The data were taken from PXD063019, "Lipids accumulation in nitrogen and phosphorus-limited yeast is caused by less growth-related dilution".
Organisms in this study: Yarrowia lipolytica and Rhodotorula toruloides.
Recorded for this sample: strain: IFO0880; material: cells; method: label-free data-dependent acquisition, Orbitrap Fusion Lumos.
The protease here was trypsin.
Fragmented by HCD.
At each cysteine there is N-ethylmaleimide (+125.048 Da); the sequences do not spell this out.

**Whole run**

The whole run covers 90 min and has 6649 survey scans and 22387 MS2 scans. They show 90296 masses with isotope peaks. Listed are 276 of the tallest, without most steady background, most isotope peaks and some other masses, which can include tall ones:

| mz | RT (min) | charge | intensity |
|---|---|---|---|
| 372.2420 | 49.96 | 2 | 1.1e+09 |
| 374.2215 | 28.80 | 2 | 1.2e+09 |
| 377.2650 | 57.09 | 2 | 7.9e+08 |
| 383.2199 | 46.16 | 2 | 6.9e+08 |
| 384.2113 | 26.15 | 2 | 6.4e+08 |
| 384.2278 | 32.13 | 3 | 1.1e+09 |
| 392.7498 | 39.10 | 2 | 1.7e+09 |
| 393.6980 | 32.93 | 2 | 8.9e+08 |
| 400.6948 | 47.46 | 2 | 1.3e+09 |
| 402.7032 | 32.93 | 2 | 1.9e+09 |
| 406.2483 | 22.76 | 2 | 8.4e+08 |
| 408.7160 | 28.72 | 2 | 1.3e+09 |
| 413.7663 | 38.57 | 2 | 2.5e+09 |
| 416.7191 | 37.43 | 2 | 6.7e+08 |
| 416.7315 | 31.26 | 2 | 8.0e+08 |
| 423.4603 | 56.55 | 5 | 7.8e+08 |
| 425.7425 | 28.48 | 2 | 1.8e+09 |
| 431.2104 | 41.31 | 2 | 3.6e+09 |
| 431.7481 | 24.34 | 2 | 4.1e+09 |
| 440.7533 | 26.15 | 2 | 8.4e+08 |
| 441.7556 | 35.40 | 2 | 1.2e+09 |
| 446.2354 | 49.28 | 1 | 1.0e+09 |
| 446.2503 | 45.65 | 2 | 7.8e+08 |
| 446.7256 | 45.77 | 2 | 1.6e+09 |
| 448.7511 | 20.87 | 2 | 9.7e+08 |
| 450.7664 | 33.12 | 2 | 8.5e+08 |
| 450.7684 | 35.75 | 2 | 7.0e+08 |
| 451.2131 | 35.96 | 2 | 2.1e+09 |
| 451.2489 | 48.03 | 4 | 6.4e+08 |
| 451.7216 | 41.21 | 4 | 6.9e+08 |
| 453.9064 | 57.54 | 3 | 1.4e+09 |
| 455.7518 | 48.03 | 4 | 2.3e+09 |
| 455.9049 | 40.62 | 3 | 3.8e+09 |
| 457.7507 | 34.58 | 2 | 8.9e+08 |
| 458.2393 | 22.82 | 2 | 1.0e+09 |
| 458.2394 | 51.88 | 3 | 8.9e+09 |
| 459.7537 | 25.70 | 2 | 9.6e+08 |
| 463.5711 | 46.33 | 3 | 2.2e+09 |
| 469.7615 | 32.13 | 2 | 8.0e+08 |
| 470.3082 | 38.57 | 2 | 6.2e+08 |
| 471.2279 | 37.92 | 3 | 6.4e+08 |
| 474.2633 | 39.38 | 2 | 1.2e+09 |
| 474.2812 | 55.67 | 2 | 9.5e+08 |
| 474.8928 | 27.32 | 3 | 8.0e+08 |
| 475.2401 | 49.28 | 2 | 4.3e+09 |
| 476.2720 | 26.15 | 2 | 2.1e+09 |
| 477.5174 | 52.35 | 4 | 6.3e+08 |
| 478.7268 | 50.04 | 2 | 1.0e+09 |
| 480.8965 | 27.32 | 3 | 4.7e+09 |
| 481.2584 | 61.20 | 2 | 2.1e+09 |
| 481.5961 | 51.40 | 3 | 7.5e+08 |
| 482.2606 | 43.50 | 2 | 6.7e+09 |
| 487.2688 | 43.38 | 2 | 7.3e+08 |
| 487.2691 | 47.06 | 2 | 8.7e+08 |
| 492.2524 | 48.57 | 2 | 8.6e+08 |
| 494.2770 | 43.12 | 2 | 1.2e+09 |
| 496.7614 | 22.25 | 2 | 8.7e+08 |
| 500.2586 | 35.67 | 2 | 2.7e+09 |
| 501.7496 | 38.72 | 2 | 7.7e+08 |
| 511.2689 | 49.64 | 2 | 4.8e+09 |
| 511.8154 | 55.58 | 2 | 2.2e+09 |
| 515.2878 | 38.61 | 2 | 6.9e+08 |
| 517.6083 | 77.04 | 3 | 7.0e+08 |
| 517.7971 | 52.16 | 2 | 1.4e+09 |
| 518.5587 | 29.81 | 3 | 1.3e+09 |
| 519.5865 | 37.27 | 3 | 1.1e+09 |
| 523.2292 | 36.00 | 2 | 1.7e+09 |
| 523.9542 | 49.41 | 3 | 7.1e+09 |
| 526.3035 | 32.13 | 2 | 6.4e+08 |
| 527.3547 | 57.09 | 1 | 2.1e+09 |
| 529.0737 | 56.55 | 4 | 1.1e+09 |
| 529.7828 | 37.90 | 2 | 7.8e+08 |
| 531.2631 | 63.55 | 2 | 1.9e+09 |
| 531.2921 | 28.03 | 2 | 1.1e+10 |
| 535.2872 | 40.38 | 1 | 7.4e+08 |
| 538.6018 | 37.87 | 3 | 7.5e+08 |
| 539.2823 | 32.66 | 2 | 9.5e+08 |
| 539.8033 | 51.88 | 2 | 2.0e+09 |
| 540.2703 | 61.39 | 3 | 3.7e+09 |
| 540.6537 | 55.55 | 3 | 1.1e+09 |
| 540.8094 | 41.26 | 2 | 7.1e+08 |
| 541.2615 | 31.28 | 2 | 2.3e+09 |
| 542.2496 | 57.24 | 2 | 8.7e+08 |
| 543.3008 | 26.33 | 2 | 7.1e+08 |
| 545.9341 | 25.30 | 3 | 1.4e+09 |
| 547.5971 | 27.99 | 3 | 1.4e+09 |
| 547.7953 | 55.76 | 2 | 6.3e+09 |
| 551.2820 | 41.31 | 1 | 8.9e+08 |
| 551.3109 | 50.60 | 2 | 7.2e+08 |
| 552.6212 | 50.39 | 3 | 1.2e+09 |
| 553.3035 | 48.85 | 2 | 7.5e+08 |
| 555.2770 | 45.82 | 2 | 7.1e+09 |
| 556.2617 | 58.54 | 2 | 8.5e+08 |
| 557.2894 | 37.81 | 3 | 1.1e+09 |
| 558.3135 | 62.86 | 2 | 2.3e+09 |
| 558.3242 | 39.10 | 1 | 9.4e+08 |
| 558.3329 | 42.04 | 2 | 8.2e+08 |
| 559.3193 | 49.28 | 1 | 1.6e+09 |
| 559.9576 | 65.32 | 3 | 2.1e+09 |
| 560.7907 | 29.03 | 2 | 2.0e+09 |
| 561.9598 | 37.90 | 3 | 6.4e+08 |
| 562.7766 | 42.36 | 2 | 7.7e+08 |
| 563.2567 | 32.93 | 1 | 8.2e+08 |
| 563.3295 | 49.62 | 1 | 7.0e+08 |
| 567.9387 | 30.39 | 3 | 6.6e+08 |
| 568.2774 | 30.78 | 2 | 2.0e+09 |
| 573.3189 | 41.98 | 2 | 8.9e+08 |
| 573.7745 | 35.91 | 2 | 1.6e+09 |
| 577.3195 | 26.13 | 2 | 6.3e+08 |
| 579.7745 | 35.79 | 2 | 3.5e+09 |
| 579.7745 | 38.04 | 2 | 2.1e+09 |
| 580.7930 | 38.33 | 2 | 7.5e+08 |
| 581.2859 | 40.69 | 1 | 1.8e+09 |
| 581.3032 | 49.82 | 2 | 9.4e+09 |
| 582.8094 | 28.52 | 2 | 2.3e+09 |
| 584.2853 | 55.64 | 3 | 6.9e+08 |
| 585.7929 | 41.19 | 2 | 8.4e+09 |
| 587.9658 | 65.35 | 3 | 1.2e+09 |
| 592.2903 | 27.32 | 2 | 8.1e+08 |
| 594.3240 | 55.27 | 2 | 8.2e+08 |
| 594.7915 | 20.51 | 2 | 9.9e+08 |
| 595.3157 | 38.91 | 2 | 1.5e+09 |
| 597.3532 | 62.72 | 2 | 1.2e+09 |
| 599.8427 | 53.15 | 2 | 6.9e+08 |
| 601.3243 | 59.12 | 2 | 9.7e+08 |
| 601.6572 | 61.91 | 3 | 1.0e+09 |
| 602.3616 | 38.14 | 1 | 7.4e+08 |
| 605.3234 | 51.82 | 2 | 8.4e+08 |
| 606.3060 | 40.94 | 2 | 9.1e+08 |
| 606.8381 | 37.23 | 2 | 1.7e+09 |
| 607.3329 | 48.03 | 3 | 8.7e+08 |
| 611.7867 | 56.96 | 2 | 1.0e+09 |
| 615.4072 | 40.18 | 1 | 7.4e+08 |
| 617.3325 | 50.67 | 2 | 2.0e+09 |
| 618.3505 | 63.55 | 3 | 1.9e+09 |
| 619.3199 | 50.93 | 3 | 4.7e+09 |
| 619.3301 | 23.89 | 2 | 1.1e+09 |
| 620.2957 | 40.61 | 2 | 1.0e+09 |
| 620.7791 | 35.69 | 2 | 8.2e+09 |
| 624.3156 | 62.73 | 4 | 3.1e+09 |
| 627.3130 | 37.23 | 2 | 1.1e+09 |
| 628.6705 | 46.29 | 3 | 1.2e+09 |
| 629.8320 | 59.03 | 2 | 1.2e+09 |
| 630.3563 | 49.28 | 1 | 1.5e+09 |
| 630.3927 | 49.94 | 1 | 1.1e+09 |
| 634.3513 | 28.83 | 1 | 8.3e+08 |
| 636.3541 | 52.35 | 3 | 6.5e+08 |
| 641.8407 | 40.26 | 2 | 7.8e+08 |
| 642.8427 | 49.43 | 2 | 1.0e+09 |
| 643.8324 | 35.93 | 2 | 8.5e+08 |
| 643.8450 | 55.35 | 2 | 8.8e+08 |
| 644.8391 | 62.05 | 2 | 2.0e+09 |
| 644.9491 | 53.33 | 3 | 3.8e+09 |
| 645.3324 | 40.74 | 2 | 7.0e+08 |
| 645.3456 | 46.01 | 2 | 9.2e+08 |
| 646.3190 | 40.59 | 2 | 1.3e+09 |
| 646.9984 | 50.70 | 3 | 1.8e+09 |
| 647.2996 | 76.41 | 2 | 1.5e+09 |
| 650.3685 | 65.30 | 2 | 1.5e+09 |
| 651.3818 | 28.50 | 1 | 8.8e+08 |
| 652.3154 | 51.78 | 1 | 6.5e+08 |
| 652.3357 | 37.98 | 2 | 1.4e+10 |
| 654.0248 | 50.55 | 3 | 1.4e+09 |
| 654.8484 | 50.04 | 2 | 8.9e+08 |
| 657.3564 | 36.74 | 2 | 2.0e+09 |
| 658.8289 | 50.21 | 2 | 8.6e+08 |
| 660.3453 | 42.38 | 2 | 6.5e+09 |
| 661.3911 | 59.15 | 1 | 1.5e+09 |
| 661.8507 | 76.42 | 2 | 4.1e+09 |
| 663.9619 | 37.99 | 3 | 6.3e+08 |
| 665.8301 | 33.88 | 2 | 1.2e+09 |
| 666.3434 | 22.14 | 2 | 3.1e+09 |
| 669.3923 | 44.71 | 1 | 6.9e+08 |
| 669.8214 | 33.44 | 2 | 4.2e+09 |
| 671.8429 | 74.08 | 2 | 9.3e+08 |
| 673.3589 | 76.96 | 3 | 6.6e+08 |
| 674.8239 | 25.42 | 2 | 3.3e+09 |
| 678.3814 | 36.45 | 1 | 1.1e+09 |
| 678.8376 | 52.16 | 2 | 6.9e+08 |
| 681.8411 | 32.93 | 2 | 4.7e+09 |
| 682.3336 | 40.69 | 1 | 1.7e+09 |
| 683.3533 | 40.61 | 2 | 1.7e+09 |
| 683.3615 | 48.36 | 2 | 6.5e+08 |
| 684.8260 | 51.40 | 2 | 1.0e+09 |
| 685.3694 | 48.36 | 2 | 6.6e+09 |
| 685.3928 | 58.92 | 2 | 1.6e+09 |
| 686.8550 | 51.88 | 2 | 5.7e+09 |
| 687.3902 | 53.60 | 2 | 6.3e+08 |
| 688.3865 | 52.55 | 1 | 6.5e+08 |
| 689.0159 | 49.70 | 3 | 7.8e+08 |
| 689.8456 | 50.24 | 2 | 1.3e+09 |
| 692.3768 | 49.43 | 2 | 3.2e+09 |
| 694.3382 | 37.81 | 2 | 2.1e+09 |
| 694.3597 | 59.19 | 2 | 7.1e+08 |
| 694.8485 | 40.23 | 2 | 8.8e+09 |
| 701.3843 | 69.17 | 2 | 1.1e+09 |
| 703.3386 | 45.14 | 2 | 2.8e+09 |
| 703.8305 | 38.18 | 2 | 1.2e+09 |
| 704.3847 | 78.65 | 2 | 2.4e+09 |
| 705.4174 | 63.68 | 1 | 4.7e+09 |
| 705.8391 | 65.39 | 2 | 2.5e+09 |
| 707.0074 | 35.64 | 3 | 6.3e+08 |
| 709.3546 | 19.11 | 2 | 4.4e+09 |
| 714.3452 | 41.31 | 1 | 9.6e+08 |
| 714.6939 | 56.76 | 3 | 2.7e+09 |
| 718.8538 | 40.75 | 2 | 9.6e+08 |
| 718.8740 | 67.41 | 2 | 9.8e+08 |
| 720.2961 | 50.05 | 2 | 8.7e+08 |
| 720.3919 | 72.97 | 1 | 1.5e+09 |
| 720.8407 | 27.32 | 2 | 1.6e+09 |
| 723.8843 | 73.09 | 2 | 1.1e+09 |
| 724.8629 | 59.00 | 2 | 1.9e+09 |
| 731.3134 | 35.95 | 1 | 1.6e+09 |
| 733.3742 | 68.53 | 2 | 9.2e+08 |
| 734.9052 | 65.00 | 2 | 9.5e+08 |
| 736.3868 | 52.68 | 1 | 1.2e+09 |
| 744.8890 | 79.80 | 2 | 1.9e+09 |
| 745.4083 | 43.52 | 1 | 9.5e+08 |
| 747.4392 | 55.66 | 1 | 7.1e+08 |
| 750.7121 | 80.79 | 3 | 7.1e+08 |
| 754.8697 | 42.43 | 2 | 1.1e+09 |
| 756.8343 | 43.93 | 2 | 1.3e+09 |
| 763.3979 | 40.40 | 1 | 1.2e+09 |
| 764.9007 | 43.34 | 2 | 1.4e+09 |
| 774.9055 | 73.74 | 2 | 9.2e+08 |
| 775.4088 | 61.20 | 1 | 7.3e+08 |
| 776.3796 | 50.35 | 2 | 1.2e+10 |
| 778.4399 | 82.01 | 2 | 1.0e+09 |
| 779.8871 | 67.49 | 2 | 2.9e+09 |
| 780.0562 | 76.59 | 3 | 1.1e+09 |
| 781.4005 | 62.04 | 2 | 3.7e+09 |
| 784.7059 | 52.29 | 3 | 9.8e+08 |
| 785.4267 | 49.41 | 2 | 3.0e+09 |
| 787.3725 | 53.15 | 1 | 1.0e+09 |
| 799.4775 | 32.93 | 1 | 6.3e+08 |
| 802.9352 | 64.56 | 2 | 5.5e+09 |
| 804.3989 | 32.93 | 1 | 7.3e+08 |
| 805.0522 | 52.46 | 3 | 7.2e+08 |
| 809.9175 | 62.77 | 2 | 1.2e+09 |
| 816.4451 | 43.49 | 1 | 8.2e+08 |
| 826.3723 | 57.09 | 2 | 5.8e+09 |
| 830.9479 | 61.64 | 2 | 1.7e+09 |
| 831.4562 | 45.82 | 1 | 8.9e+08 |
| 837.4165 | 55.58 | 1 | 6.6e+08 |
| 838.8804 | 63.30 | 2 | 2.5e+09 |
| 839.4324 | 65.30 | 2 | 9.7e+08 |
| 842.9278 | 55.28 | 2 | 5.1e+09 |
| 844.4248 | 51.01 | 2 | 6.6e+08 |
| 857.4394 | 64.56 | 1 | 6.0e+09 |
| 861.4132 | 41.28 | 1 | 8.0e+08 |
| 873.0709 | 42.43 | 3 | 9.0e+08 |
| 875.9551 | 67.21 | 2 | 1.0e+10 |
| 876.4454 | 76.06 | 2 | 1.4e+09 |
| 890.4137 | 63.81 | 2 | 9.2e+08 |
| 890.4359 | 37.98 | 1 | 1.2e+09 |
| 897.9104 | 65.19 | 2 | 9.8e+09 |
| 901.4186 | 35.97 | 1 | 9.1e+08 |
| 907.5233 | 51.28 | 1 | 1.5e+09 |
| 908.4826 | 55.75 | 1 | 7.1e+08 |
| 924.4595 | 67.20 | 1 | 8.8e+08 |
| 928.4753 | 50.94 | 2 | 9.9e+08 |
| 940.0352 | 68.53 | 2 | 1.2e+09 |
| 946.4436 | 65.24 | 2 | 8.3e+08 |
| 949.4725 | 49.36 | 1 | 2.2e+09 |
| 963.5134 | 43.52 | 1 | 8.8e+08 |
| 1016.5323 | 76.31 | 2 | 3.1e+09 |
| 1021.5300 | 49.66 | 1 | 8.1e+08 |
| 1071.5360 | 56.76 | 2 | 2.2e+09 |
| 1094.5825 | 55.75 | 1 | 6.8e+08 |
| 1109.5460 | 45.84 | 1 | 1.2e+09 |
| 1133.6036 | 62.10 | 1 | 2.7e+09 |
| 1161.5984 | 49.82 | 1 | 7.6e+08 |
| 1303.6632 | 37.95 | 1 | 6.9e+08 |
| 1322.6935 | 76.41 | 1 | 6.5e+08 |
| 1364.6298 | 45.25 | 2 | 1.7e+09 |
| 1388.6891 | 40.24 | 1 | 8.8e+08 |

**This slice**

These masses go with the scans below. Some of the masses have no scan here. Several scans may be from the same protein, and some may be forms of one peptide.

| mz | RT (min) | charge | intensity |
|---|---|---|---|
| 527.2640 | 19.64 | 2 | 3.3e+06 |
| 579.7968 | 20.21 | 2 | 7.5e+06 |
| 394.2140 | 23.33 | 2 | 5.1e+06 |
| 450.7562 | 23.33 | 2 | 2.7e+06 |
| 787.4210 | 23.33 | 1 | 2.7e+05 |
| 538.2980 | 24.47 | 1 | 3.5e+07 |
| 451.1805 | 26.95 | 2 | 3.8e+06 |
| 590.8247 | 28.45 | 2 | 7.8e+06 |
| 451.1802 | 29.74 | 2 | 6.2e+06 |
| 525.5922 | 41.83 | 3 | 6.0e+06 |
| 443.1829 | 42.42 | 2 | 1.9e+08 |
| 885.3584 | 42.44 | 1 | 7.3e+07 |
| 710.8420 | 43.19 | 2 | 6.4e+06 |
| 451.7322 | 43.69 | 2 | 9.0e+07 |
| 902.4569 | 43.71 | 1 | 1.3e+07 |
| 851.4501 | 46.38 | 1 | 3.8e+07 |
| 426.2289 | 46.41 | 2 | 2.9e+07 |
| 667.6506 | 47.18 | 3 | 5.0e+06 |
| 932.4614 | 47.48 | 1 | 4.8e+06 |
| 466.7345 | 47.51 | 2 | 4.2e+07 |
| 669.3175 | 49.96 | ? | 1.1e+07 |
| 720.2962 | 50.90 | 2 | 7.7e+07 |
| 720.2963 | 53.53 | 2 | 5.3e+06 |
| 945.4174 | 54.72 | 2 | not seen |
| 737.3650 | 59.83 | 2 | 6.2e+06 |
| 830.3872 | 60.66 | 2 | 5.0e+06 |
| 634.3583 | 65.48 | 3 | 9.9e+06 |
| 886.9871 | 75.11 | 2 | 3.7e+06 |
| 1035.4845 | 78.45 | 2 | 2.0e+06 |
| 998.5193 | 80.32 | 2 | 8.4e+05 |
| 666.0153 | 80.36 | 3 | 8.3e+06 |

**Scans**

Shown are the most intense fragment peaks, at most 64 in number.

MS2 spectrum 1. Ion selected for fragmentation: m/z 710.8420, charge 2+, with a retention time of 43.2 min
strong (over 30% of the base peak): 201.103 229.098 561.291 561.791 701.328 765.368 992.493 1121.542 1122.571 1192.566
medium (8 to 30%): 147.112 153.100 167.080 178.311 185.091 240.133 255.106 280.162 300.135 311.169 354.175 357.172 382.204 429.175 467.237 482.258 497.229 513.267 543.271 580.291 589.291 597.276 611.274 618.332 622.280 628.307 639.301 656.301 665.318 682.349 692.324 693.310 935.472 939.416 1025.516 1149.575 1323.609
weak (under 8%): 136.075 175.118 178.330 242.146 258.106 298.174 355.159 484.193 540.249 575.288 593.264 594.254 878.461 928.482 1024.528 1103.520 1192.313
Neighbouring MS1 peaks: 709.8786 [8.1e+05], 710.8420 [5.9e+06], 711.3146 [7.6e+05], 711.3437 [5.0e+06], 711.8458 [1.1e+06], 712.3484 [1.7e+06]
Proposed sequence: PMAEGGLPADYTAK
Confidence in the match: 99%
Fragment annotation:
mz,ion
136.075,imm. Y
147.112,y1+
201.103,a2+
229.098,b2+
258.106,int AEG
300.135,b3+
357.172,int EGGL
429.175,b4+
482.258,y4+
597.276,y5+
628.307,a7+
656.301,b7+
765.368,y7+
878.461,y8+
935.472,y9+
939.416,b10+
992.493,y10+
1103.520,y11-H2O+
1121.542,y11+
1192.566,y12+
1323.609,y13+

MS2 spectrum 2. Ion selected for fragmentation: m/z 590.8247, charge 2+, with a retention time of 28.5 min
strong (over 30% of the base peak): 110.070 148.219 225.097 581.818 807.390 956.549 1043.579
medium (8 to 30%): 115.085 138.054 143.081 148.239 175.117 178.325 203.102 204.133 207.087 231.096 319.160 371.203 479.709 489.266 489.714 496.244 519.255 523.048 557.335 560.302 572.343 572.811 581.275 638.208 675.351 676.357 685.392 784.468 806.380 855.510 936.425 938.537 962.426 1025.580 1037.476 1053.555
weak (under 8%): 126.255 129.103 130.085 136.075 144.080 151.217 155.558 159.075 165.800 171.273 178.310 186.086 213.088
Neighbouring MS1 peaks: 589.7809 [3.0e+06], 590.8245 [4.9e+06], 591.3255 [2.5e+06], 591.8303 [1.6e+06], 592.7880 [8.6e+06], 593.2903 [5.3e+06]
Proposed sequence: HSTAVQTPALR
Confidence in the match: 99%
Fragment annotation:
mz,ion
110.070,imm. H
175.117,y1+
207.087,b2-H2O+
225.097,b2+
496.244,b5+
557.335,y5+
581.818,parent-H2O++
685.392,y6+
784.468,y7+
855.510,y8+
938.537,y9-H2O+
956.549,y9+
1025.580,y10-H2O+
1043.579,y10+

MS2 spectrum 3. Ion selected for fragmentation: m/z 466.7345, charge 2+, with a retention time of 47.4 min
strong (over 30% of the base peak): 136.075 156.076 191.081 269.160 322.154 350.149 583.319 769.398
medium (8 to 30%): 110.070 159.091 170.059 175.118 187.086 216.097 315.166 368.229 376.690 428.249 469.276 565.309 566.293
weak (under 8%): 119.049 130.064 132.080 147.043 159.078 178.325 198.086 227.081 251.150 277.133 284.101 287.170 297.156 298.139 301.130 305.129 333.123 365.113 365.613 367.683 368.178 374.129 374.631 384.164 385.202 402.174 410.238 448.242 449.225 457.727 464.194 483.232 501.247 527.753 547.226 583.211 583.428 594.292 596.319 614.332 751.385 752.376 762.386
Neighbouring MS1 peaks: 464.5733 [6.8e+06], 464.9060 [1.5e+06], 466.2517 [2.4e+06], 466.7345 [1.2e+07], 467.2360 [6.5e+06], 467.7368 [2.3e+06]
Proposed sequence: YWNTVIH
Confidence in the match: 99%
Fragment annotation:
mz,ion
110.070,imm. H
136.075,imm. Y
156.076,y1+
159.091,imm. W
198.086,int NT-H2O
216.097,int NT
251.150,y2-H2O+
269.160,y2+
297.156,int NTV-H2O
301.130,int WN
315.166,int NTV
322.154,a2+
350.149,b2+
368.229,y3+
376.690,y6-NH3++
384.164,int WNT-H2O
385.202,y6++
402.174,int WNT
428.249,int NTVI
457.727,parent-H2O++
464.194,b3+
469.276,y4+
501.247,int WNTV
547.226,b4-H2O+
565.309,y5-H2O+
566.293,y5-NH3+
583.319,y5+
751.385,y6-H2O+
752.376,y6-NH3+
769.398,y6+

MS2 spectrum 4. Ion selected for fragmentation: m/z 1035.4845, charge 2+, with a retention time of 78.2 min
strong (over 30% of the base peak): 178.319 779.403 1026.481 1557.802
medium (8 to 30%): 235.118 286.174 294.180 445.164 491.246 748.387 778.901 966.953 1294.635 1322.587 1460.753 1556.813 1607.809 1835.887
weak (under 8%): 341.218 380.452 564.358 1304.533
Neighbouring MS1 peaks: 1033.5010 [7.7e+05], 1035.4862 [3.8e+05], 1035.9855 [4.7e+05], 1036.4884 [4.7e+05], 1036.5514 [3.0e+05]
Proposed sequence: HPCEALGPASSFPLDEFK
Confidence in the match: 90%
Fragment annotation:
mz,ion
235.118,b2+
294.180,y2+
445.164,b3-H2O+
748.387,y6+
966.953,y17++
1026.481,parent-H2O++
1294.635,y12+
1322.587,b12+
1460.753,y14-H2O+
1607.809,y15+
1835.887,y16+

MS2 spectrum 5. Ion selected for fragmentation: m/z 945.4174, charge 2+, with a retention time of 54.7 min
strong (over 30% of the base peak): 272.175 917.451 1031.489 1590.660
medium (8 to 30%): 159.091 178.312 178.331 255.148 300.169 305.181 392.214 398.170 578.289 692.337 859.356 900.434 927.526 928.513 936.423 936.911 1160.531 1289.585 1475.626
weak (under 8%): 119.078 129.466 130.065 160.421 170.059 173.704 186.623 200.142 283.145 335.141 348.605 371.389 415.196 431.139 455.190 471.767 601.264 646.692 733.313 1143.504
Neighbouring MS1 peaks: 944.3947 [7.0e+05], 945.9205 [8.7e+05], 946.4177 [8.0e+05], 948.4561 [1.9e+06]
Proposed sequence: WLDGEEENPQNWSGTK
Confidence in the match: 99%
Fragment annotation:
mz,ion
159.091,imm. W
272.175,a2+
300.169,b2+
305.181,y3+
392.214,y4+
415.196,b3+
431.139,int DGEE
578.289,y5+
601.264,b5+
692.337,y6+
859.356,b7+
900.434,y8-NH3+
917.451,y8+
936.423,parent-H2O++
936.911,parent-NH3++
1031.489,y9+
1143.504,y10-NH3+
1160.531,y10+
1289.585,y11+
1475.626,y13+
1590.660,y14+

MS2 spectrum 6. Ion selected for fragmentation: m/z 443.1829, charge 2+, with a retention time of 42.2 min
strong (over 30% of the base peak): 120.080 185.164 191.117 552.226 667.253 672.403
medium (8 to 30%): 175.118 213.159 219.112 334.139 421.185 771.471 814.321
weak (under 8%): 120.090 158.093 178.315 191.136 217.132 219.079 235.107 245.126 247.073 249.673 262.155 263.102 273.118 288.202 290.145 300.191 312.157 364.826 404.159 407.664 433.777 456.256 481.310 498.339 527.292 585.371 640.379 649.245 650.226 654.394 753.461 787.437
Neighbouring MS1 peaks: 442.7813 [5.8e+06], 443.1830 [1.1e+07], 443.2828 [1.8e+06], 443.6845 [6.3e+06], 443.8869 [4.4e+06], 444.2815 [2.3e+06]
Proposed sequence: AFDMMDR
Confidence in the match: 99%
Fragment annotation:
mz,ion
120.080,imm. F
158.093,y1-NH3+
175.118,y1+
191.117,a2+
219.079,int DM-CO
219.112,b2+
235.107,int FD-CO
247.073,int DM
263.102,int FD
273.118,y2-NH3+
290.145,y2+
334.139,b3+
404.159,y3-NH3+
407.664,y6++
421.185,y3+
552.226,y4+
649.245,y5-H2O+
650.226,y5-NH3+
667.253,y5+
814.321,y6+

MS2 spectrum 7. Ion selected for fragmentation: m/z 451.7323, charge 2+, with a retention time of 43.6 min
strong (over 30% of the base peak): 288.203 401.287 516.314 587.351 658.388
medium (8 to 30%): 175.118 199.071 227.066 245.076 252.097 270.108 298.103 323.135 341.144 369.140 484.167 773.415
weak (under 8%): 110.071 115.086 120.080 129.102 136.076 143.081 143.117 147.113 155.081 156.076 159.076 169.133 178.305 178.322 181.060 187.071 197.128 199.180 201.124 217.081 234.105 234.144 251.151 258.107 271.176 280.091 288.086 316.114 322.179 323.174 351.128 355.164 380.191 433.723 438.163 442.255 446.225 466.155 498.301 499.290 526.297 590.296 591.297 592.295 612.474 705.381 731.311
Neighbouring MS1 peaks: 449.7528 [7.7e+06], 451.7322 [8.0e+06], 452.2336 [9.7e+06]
Proposed sequence: EDAADILR
Confidence in the match: 99%
Fragment annotation:
mz,ion
115.086,int AA-CO
143.081,int AA
159.076,int DA-CO
175.118,y1+
187.071,int DA
217.081,a2+
227.066,b2-H2O+
245.076,b2+
258.107,int DAA
271.176,y2-NH3+
288.203,y2+
298.103,b3-H2O+
316.114,b3+
369.140,b4-H2O+
401.287,y3+
484.167,b5-H2O+
498.301,y4-H2O+
499.290,y4-NH3+
516.314,y4+
587.351,y5+
658.388,y6+
773.415,y7+

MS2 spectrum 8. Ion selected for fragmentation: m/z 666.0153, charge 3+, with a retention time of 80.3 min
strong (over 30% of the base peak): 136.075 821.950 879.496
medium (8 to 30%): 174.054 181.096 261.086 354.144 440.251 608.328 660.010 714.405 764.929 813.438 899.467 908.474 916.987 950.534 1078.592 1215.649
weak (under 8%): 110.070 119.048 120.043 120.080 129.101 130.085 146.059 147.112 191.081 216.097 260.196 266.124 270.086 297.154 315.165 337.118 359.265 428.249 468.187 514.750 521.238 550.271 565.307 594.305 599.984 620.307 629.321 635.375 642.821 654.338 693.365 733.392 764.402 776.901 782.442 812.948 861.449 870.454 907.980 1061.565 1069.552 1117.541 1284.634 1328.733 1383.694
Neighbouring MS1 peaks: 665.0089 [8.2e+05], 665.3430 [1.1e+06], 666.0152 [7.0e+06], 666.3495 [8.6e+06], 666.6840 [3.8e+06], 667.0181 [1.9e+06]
Proposed sequence: YW[Trp->Kynurenin]NTVIHQAPFFEVIK
Confidence in the match: 90%
Fragment annotation:
mz,ion
110.070,imm. H
120.080,imm. F
129.101,y1-H2O+
130.085,y1-NH3+
136.075,imm. Y
147.112,y1+
216.097,int NT
260.196,y2+
266.124,int HQ
297.154,int QAP
315.165,int NTV
354.144,b2+
359.265,y3+
428.249,int NTVI
440.251,y7++
468.187,b3+
514.750,b8-H2O++
521.238,int PFFE
550.271,b9-H2O++
608.328,y10++
620.307,int PFFEV
635.375,y5+
660.010,parent-H2O+++
714.405,y12++
733.392,int PFFEVI
764.929,y13++
782.442,y6+
812.948,y14-H2O++
813.438,y14-NH3++
821.950,y14++
879.496,y7+
907.980,y15-H2O++
908.474,y15-NH3++
916.987,y15++
950.534,y8+
1061.565,y9-NH3+
1078.592,y9+
1117.541,b9+
1215.649,y10+
1328.733,y11+

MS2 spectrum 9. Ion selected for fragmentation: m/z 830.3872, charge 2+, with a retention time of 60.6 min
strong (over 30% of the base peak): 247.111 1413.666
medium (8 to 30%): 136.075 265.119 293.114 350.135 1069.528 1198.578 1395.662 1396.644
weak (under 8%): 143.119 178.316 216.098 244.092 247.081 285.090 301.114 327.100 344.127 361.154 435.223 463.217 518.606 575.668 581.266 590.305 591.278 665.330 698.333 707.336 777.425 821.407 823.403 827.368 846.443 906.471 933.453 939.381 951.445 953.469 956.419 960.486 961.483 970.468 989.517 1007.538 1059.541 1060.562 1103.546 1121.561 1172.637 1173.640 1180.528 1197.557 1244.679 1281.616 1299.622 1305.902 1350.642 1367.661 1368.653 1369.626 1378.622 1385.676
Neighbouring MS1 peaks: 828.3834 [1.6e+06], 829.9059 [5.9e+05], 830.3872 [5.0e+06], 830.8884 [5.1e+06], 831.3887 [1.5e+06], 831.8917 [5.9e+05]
Proposed sequence: YEGIQLEHVETNPM
Confidence in the match: 99%
Fragment annotation:
mz,ion
136.075,imm. Y
216.098,int TN
247.111,y2+
265.119,a2+
293.114,b2+
344.127,y3-NH3+
350.135,b3+
361.154,y3+
435.223,a4+
463.217,b4+
591.278,b5+
698.333,b12-H2O++
707.336,b12++
827.368,y7+
939.381,y8-NH3+
956.419,y8+
970.468,b8+
1069.528,b9+
1180.528,y10-NH3+
1197.557,y10+
1198.578,b10+
1281.616,b11-H2O+
1299.622,b11+
1350.642,y12-NH3+
1367.661,y12+
1368.653,y12+ iso1
1385.676,a12+
1395.662,b12-H2O+
1396.644,b12-NH3+
1413.666,b12+

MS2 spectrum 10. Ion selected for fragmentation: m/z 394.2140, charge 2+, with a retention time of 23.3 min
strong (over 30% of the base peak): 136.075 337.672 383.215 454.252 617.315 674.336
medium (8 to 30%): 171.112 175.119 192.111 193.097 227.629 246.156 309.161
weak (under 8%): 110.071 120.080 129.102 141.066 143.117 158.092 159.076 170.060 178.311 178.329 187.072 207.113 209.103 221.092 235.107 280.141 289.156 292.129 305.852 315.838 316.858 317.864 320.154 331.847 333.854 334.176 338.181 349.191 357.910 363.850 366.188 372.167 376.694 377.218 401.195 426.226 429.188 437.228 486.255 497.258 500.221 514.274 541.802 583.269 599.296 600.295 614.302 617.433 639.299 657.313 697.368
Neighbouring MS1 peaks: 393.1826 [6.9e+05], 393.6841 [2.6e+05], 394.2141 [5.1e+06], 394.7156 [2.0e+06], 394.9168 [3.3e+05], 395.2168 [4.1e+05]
Proposed sequence: LGYAHAR
Confidence in the match: 99%
Fragment annotation:
mz,ion
110.071,imm. H
136.075,imm. Y
143.117,a2+
158.092,y1-NH3+
171.112,b2+
175.119,y1+
193.097,int GY-CO
207.113,int YA-CO
209.103,int AH
221.092,int GY
227.629,y4++
235.107,int YA
246.156,y2+
280.141,int AHA
292.129,int GYA
309.161,y5++
334.176,b3+
337.672,y6++
366.188,y3-NH3+
372.167,int YAH
383.215,y3+
429.188,int GYAH
437.228,y4-NH3+
454.252,y4+
600.295,y5-NH3+
617.315,y5+
657.313,y6-NH3+
674.336,y6+

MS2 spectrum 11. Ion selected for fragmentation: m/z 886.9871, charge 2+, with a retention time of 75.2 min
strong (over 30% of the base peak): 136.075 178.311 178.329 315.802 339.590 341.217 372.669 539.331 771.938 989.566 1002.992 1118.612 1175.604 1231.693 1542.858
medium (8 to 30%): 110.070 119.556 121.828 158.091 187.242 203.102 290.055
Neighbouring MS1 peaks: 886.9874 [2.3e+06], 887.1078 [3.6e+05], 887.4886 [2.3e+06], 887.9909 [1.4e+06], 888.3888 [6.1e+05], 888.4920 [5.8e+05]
Proposed sequence: TEPTLIETAIVYTPPK
Confidence in the match: 90%
Fragment annotation:
mz,ion
136.075,imm. Y
203.102,a2+
341.217,y3+
771.938,y14++
989.566,y9+
1118.612,y10+
1231.693,y11+
1542.858,y14+

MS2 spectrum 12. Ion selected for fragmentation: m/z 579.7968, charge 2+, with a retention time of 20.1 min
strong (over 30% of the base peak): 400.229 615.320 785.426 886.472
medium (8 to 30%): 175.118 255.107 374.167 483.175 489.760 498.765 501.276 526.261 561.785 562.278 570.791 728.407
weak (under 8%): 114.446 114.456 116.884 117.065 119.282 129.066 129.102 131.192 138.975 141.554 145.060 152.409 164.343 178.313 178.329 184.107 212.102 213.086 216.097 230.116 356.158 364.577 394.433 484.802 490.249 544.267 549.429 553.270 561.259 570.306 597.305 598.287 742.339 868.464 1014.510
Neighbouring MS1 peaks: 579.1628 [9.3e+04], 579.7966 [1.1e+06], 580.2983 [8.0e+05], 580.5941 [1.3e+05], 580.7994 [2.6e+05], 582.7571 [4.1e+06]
Proposed sequence: GSQTGLNTPQR
Confidence in the match: 99%
Fragment annotation:
mz,ion
117.065,a2+
145.060,b2+
175.118,y1+
216.097,int SQ
255.107,b3-H2O+
356.158,b4-H2O+
374.167,b4+
400.229,y3+
498.765,y9-H2O++
501.276,y4+
526.261,b6-H2O+
544.267,b6+
570.791,parent-H2O++
597.305,y5-H2O+
598.287,y5-NH3+
615.320,y5+
728.407,y6+
742.339,b8-NH3+
785.426,y7+
868.464,y8-H2O+
886.472,y8+

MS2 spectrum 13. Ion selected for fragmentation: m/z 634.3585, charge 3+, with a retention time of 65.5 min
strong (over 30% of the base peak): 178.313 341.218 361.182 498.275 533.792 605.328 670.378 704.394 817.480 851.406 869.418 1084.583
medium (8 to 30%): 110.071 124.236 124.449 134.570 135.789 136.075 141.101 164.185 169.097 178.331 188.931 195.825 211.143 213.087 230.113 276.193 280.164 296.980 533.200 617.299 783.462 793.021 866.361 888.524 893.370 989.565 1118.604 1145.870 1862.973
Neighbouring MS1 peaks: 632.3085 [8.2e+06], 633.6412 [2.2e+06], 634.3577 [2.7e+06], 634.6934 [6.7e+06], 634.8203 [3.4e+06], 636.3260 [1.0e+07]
Compared with scan 11, this peptide measures about 128.09 Da heavier. Recurring here: that scan's y3+, y9+ and y10+.
Proposed sequence: KTEPTLIETAIVYTPPK
Confidence in the match: 99%
Fragment annotation:
mz,ion
136.075,imm. Y
341.218,y3+
498.275,b9-H2O++
533.792,b10-H2O++
605.328,y5+
670.378,b6+
704.394,y6+
783.462,b7+
817.480,y7+
888.524,y8+
989.565,y9+
1084.583,b10+
1118.604,y10+

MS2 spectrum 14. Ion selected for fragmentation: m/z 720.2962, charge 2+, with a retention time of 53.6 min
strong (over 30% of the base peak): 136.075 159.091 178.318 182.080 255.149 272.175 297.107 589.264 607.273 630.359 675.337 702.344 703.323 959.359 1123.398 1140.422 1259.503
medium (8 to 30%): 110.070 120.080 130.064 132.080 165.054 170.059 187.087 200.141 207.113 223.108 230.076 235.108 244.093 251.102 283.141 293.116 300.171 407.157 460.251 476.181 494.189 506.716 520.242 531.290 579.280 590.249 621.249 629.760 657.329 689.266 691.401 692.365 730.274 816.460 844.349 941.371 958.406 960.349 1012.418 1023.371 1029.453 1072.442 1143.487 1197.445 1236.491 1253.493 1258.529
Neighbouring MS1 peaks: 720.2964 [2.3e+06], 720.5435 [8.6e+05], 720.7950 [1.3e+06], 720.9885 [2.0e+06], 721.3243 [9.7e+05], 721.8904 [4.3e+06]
Proposed sequence: WLDEHYNANDY
Confidence in the match: 99%
Fragment annotation:
mz,ion
110.070,imm. H
136.075,imm. Y
159.091,imm. W
182.080,y1+
230.076,int ND
272.175,a2+
297.107,y2+
300.171,b2+
506.716,b8-NH3++
621.249,b10-NH3++
629.760,b10++
844.349,b6+
941.371,b7-NH3+
958.406,b7+
1012.418,b8-NH3+
1029.453,b8+
1123.398,y9-NH3+
1140.422,y9+
1143.487,b9+
1236.491,y10-NH3+
1253.493,y10+
1258.529,b10+

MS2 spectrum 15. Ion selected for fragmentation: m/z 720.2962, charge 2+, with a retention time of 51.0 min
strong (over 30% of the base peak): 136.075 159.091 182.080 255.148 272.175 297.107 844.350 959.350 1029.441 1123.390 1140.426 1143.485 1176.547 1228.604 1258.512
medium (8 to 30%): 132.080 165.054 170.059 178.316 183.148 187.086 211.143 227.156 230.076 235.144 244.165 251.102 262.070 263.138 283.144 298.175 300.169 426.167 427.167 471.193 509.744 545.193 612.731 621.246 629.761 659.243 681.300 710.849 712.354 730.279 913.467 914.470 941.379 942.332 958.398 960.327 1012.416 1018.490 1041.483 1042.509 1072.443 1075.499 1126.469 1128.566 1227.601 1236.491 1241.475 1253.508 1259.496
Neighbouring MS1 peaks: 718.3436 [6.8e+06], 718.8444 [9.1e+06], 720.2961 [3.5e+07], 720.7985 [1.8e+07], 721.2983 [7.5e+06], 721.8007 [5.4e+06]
Same precursor as scan 14, but 3 min earlier. Shared peaks include scan 14's b8+, b9+, b10+, b10++, y1+, y2+, y9+ and y10+.
Proposed sequence: WLDEHYNANDY
Confidence in the match: 99%
Fragment annotation:
mz,ion
136.075,imm. Y
159.091,imm. W
182.080,y1+
230.076,int ND
272.175,a2+
297.107,y2+
300.169,b2+
471.193,b7-NH3++
621.246,b10-NH3++
629.761,b10++
681.300,b5+
844.350,b6+
941.379,b7-NH3+
958.398,b7+
1012.416,b8-NH3+
1029.441,b8+
1123.390,y9-NH3+
1126.469,b9-NH3+
1140.426,y9+
1143.485,b9+
1236.491,y10-NH3+
1241.475,b10-NH3+
1253.508,y10+
1258.512,b10+

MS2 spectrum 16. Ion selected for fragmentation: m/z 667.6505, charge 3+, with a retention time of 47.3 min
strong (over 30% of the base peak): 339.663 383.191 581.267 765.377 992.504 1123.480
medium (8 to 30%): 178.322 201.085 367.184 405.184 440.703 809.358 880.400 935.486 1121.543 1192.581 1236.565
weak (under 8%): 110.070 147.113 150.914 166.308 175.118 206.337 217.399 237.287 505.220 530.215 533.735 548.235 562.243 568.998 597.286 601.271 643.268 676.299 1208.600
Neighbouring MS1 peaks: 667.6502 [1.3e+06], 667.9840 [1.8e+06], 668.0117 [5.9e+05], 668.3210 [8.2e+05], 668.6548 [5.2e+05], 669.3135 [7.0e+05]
Relative to scan 1, this peptide measures about 580.26 Da heavier. Recurring here: that scan's y1+, y5+, y7+, y9+, y10+, y11+ and y12+. Shifted by that mass: scan 1's b2+ to 809.358 (b7+ here), b3+ to 880.400 (b8+ here), b7+ to 1236.565 (b12+ here).
Proposed sequence: HVETNPMAEGGLPADYTAK
Confidence in the match: 99%
Fragment annotation:
mz,ion
110.070,imm. H
147.113,y1+
201.085,int AE
339.663,b6++
383.191,y7++
405.184,b7++
440.703,b8++
505.220,b9++
533.735,b10++
548.235,int PADYT
562.243,b11++
581.267,b5+
597.286,y5+
765.377,y7+
809.358,b7+
880.400,b8+
935.486,y9+
992.504,y10+
1121.543,y11+
1123.480,b11+
1192.581,y12+
1236.565,b12+

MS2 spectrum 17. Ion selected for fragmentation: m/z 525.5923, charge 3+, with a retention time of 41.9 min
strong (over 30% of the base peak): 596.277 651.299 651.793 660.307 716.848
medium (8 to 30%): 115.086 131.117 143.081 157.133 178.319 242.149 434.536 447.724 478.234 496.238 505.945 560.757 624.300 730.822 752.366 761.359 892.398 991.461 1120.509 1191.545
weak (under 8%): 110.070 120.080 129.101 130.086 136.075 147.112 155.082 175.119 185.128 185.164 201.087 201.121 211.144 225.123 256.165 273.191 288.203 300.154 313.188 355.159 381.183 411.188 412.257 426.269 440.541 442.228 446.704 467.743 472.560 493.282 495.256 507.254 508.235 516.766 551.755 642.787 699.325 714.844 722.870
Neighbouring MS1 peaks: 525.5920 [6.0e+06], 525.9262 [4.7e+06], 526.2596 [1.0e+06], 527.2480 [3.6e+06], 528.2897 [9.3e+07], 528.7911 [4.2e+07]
Proposed sequence: AALQAEVMHEYNAK
Confidence in the match: 99%
Fragment annotation:
mz,ion
110.070,imm. H
115.086,a2+
129.101,y1-H2O+
130.086,y1-NH3+
136.075,imm. Y
143.081,b2+
147.112,y1+
157.133,int AL-CO
185.128,int AL
201.087,int AE
201.121,y2-NH3+
242.149,int LQ
256.165,b3+
300.154,int AEV
313.188,int ALQ
381.183,y6++
440.541,y11+++
442.228,int LQAE
446.704,y7++
478.234,y4-NH3+
495.256,y4+
496.238,y8++
551.755,y9-H2O++
560.757,y9++
596.277,y10++
624.300,y5+
651.299,y11-H2O++
651.793,y11-NH3++
660.307,y11++
716.848,y12++
752.366,y13++
761.359,y6+
892.398,y7+
991.461,y8+
1120.509,y9+
1191.545,y10+

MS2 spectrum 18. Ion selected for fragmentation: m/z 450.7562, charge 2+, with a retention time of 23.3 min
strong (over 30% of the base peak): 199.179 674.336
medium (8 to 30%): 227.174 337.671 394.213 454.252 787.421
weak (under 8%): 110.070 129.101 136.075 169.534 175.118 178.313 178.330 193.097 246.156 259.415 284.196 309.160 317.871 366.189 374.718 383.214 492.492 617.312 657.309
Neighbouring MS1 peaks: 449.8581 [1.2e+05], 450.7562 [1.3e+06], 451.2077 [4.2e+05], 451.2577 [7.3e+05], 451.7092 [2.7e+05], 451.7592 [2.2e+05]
Relative to scan 10, this peptide measures about 113.08 Da heavier. The two peak together, so the shorter may have broken off the longer in the ion source. Recurring here: scan 10's y1+, y2+, y3+, y4+, y5+, y5++, y6+ and y6++. Moved by the same mass: scan 10's b2+ to 284.196 (b3+ here).
Proposed sequence: ILGYAHAR
Confidence in the match: 99%
Fragment annotation:
mz,ion
110.070,imm. H
136.075,imm. Y
175.118,y1+
199.179,a2+
227.174,b2+
246.156,y2+
284.196,b3+
309.160,y5++
337.671,y6++
366.189,y3-NH3+
383.214,y3+
394.213,y7++
454.252,y4+
617.312,y5+
657.309,y6-NH3+
674.336,y6+
787.421,y7+

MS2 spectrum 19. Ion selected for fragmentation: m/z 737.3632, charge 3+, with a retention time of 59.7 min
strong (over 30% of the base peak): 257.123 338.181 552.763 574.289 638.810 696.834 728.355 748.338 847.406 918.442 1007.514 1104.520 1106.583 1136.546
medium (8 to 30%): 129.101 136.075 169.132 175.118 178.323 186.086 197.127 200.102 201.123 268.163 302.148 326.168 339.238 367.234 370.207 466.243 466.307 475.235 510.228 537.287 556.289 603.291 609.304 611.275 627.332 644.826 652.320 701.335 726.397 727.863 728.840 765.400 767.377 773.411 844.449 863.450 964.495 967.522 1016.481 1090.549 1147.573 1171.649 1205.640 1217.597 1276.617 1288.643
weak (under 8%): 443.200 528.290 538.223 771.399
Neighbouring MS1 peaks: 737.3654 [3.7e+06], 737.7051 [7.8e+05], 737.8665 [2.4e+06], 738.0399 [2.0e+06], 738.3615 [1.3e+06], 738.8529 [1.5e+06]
Proposed sequence: none found

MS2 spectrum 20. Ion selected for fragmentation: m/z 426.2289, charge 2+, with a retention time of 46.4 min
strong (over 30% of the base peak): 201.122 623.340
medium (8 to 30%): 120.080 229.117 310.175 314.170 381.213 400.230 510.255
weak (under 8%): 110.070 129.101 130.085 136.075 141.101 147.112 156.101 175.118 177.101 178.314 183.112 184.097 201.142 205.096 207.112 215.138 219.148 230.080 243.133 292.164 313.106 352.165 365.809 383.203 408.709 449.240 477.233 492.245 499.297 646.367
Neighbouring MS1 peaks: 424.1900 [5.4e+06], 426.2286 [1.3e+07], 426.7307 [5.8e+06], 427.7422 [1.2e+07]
Proposed sequence: DILEAYK
Confidence in the match: 99%
Fragment annotation:
mz,ion
129.101,y1-H2O+
130.085,y1-NH3+
136.075,imm. Y
147.112,y1+
201.122,a2+
215.138,int LE-CO
229.117,b2+
243.133,int LE
292.164,y2-H2O+
310.175,y2+
314.170,int LEA
381.213,y3+
477.233,int LEAY
492.245,y4-H2O+
510.255,y4+
623.340,y5+

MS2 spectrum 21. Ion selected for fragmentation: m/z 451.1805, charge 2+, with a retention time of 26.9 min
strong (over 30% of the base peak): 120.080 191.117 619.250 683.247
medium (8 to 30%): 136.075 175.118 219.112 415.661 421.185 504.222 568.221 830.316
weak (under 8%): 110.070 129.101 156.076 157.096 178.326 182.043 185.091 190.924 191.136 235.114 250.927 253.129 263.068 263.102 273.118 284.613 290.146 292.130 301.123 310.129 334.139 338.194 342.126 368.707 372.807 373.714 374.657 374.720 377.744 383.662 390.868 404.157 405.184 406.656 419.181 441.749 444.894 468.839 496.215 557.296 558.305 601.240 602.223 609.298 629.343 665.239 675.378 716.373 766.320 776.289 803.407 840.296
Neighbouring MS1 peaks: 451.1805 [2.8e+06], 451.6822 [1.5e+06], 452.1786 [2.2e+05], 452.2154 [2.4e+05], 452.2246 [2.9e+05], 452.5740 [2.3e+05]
Relative to scan 6, this peptide measures about 16.00 Da heavier. Recurring here: scan 6's b2+, b3+, y1+, y2+ and y3+. Shifted by that mass, divided by the ion's charge: that scan's y4+ to 568.221, y5+ to 683.247, y6+ to 830.316, y6++ to 415.661.
Proposed sequence: AFDM[Oxidation]MDR
Confidence in the match: 99%
Fragment annotation:
mz,ion
120.080,imm. F
175.118,y1+
191.117,a2+
219.112,b2+
263.068,int DM[Oxidation]
263.102,int FD
273.118,y2-NH3+
284.613,y4++
290.146,y2+
310.129,y5-CH4SO++
334.139,b3+
342.126,y5++
383.662,y6-CH4SO++
404.157,y3-NH3+
406.656,y6-H2O++
415.661,y6++
419.181,parent-CH4SO++
421.185,y3+
504.222,y4-CH4SO+
568.221,y4+
619.250,y5-CH4SO+
665.239,y5-H2O+
683.247,y5+
766.320,y6-CH4SO+
830.316,y6+

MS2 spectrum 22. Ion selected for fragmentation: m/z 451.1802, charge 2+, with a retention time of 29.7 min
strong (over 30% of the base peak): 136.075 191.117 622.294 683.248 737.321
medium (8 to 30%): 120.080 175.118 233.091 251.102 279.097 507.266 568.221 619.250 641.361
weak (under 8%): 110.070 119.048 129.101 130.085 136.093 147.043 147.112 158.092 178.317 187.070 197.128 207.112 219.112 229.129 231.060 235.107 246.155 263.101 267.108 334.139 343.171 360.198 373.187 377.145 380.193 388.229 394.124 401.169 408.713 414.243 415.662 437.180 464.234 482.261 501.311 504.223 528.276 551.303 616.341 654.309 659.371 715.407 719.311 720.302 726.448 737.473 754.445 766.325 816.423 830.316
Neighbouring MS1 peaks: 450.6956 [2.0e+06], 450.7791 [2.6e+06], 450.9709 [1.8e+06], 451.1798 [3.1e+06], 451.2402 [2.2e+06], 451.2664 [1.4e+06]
Same precursor as scan 21, but 3 min later. A modification may sit on another residue here, which would move the fragments between the two sites. The peaks in common include scan 21's b2+, b3+, y1+, y4+, y5+, y6+ and y6++.
Proposed sequence: AFDMM[Oxidation]DR
Confidence in the match: 90%
Runners-up: AFDM[Oxidation]MDR (5%)
Fragment annotation (first sequence):
mz,ion
120.080,imm. F
158.092,y1-NH3+
175.118,y1+
191.117,a2+
219.112,b2+
334.139,b3+
415.662,y6++
437.180,y3+
504.223,y4-CH4SO+
568.221,y4+
619.250,y5-CH4SO+
683.248,y5+
830.316,y6+

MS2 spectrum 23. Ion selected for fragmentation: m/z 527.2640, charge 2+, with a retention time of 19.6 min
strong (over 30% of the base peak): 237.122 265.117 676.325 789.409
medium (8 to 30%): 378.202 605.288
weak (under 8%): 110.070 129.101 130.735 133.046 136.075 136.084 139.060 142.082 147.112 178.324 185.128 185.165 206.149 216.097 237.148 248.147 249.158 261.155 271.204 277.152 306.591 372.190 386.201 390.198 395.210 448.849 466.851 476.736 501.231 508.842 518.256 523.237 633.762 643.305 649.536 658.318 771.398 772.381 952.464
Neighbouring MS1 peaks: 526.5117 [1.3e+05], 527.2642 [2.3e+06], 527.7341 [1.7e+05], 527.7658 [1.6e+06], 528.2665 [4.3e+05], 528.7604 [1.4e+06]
Proposed sequence: TYLASQENK
Confidence in the match: 99%
Fragment annotation:
mz,ion
129.101,y1-H2O+
136.075,imm. Y
147.112,y1+
185.128,int LA
216.097,int SQ
237.122,a2+
249.158,int YL-CO
261.155,y2+
265.117,b2+
277.152,int YL
372.190,y3-H2O+
378.202,b3+
386.201,y7-H2O++
390.198,y3+
395.210,y7++
476.736,y8++
501.231,y4-NH3+
518.256,y4+
605.288,y5+
658.318,y6-H2O+
676.325,y6+
771.398,y7-H2O+
772.381,y7-NH3+
789.409,y7+
952.464,y8+

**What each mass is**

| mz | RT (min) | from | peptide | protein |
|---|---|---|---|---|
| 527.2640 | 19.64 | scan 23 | TYLASQENK | BY PROTMAP: gi|472582181|gb|EMS19877.1| elongation factor 1-gamma [Rhodosporidium toruloides NP11] gi|647399716|emb|CDR44662.1| RHTO0S09e07470g1_1 [Rhodosporidium toruloides] (A0A0K3CLU9) |
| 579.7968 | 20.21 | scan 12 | GSQTGLNTPQR | J domain-containing protein (A0A2T0A7I9) |
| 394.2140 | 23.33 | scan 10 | LGYAHAR | glucan 1,3-beta-glucosidase (A0A0K3CEI8) |
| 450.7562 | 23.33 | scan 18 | ILGYAHAR | glucan 1,3-beta-glucosidase (A0A0K3CEI8) |
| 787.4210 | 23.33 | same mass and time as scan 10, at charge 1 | LGYAHAR | glucan 1,3-beta-glucosidase (A0A0K3CEI8) |
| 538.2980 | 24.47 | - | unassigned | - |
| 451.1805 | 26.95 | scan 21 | AFDM[Oxidation]MDR | Importin subunit alpha (A0A0K3CCF3) |
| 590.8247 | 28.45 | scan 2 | HSTAVQTPALR | Importin subunit alpha (A0A0K3CCF3) |
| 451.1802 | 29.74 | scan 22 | AFDMM[Oxidation]DR (site uncertain) | Importin subunit alpha (A0A0K3CCF3) |
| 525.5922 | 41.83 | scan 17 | AALQAEVMHEYNAK | J domain-containing protein (A0A2T0A7I9) |
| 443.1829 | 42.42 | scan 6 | AFDMMDR | Importin subunit alpha (A0A0K3CCF3) |
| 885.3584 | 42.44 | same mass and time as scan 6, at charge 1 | AFDMMDR | Importin subunit alpha (A0A0K3CCF3) |
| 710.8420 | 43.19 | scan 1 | PMAEGGLPADYTAK | BY PROTMAP: gi|472582181|gb|EMS19877.1| elongation factor 1-gamma [Rhodosporidium toruloides NP11] gi|647399716|emb|CDR44662.1| RHTO0S09e07470g1_1 [Rhodosporidium toruloides] (A0A0K3CLU9) |
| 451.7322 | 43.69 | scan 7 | EDAADILR | BY PROTMAP: gi|472582181|gb|EMS19877.1| elongation factor 1-gamma [Rhodosporidium toruloides NP11] gi|647399716|emb|CDR44662.1| RHTO0S09e07470g1_1 [Rhodosporidium toruloides] (A0A0K3CLU9) |
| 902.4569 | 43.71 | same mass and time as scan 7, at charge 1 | EDAADILR | BY PROTMAP: gi|472582181|gb|EMS19877.1| elongation factor 1-gamma [Rhodosporidium toruloides NP11] gi|647399716|emb|CDR44662.1| RHTO0S09e07470g1_1 [Rhodosporidium toruloides] (A0A0K3CLU9) |
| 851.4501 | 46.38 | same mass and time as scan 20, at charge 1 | DILEAYK | J domain-containing protein (A0A2T0A7I9) |
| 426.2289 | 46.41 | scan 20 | DILEAYK | J domain-containing protein (A0A2T0A7I9) |
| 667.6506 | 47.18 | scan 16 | HVETNPMAEGGLPADYTAK | BY PROTMAP: gi|472582181|gb|EMS19877.1| elongation factor 1-gamma [Rhodosporidium toruloides NP11] gi|647399716|emb|CDR44662.1| RHTO0S09e07470g1_1 [Rhodosporidium toruloides] (A0A0K3CLU9) |
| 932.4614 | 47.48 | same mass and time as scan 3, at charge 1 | YWNTVIH | BY PROTMAP: gi|472582181|gb|EMS19877.1| elongation factor 1-gamma [Rhodosporidium toruloides NP11] gi|647399716|emb|CDR44662.1| RHTO0S09e07470g1_1 [Rhodosporidium toruloides] (A0A0K3CLU9) |
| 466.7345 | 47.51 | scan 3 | YWNTVIH | BY PROTMAP: gi|472582181|gb|EMS19877.1| elongation factor 1-gamma [Rhodosporidium toruloides NP11] gi|647399716|emb|CDR44662.1| RHTO0S09e07470g1_1 [Rhodosporidium toruloides] (A0A0K3CLU9) |
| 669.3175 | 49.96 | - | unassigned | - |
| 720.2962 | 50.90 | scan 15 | WLDEHYNANDY | BY PROTMAP: gi|472582181|gb|EMS19877.1| elongation factor 1-gamma [Rhodosporidium toruloides NP11] gi|647399716|emb|CDR44662.1| RHTO0S09e07470g1_1 [Rhodosporidium toruloides] (A0A0K3CLU9) |
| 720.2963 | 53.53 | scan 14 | WLDEHYNANDY | BY PROTMAP: gi|472582181|gb|EMS19877.1| elongation factor 1-gamma [Rhodosporidium toruloides NP11] gi|647399716|emb|CDR44662.1| RHTO0S09e07470g1_1 [Rhodosporidium toruloides] (A0A0K3CLU9) |
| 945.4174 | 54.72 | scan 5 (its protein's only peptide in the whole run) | WLDGEEENPQNWSGTK | FGENESH: predicted gene_17.98 protein (A0A0K3CP42) (rests on one peptide) |
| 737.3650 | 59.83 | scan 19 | unassigned | - |
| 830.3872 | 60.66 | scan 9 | YEGIQLEHVETNPM | BY PROTMAP: gi|472582181|gb|EMS19877.1| elongation factor 1-gamma [Rhodosporidium toruloides NP11] gi|647399716|emb|CDR44662.1| RHTO0S09e07470g1_1 [Rhodosporidium toruloides] (A0A0K3CLU9) |
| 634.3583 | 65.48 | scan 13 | KTEPTLIETAIVYTPPK | BY PROTMAP: gi|472582181|gb|EMS19877.1| elongation factor 1-gamma [Rhodosporidium toruloides NP11] gi|647399716|emb|CDR44662.1| RHTO0S09e07470g1_1 [Rhodosporidium toruloides] (A0A0K3CLU9) |
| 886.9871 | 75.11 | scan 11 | TEPTLIETAIVYTPPK | BY PROTMAP: gi|472582181|gb|EMS19877.1| elongation factor 1-gamma [Rhodosporidium toruloides NP11] gi|647399716|emb|CDR44662.1| RHTO0S09e07470g1_1 [Rhodosporidium toruloides] (A0A0K3CLU9) |
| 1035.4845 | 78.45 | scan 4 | HPCEALGPASSFPLDEFK | BY PROTMAP: gi|472582181|gb|EMS19877.1| elongation factor 1-gamma [Rhodosporidium toruloides NP11] gi|647399716|emb|CDR44662.1| RHTO0S09e07470g1_1 [Rhodosporidium toruloides] (A0A0K3CLU9) |
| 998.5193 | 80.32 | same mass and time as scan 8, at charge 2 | YW[Trp->Kynurenin]NTVIHQAPFFEVIK | BY PROTMAP: gi|472582181|gb|EMS19877.1| elongation factor 1-gamma [Rhodosporidium toruloides NP11] gi|647399716|emb|CDR44662.1| RHTO0S09e07470g1_1 [Rhodosporidium toruloides] (A0A0K3CLU9) |
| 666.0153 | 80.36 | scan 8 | YW[Trp->Kynurenin]NTVIHQAPFFEVIK | BY PROTMAP: gi|472582181|gb|EMS19877.1| elongation factor 1-gamma [Rhodosporidium toruloides NP11] gi|647399716|emb|CDR44662.1| RHTO0S09e07470g1_1 [Rhodosporidium toruloides] (A0A0K3CLU9) |

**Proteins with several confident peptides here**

- Scans 1, 3, 4, 7, 8, 9, 11, 13, 14, 15, 16 and 23: 11 peptides of BY PROTMAP: gi|472582181|gb|EMS19877.1| elongation factor 1-gamma [Rhodosporidium toruloides NP11] gi|647399716|emb|CDR44662.1| RHTO0S09e07470g1_1 [Rhodosporidium toruloides] (FGENESH: predicted gene_11.39, A0A0K3CLU9). These scans cover residues 24-49, 73-81, 90-97, 190-221, 257-274 and 288-298 of its 410 residues.
- Scans 2, 6, 21 and 22: 2 peptides of Importin subunit alpha (FGENESH: predicted gene_4.230, A0A0K3CCF3). These scans cover residues 294-304 and 483-489 of its 530 residues.
- Scans 10 and 18: 2 peptides of glucan 1,3-beta-glucosidase (FGENESH: predicted gene_6.116, A0A0K3CEI8). These scans cover residues 257-264 of its 595 residues.
- Scans 12, 17 and 20: 3 peptides of J domain-containing protein (AAT19DRAFT_15526, A0A2T0A7I9). These scans cover residues 12-22, 319-332 and 602-608 of its 791 residues.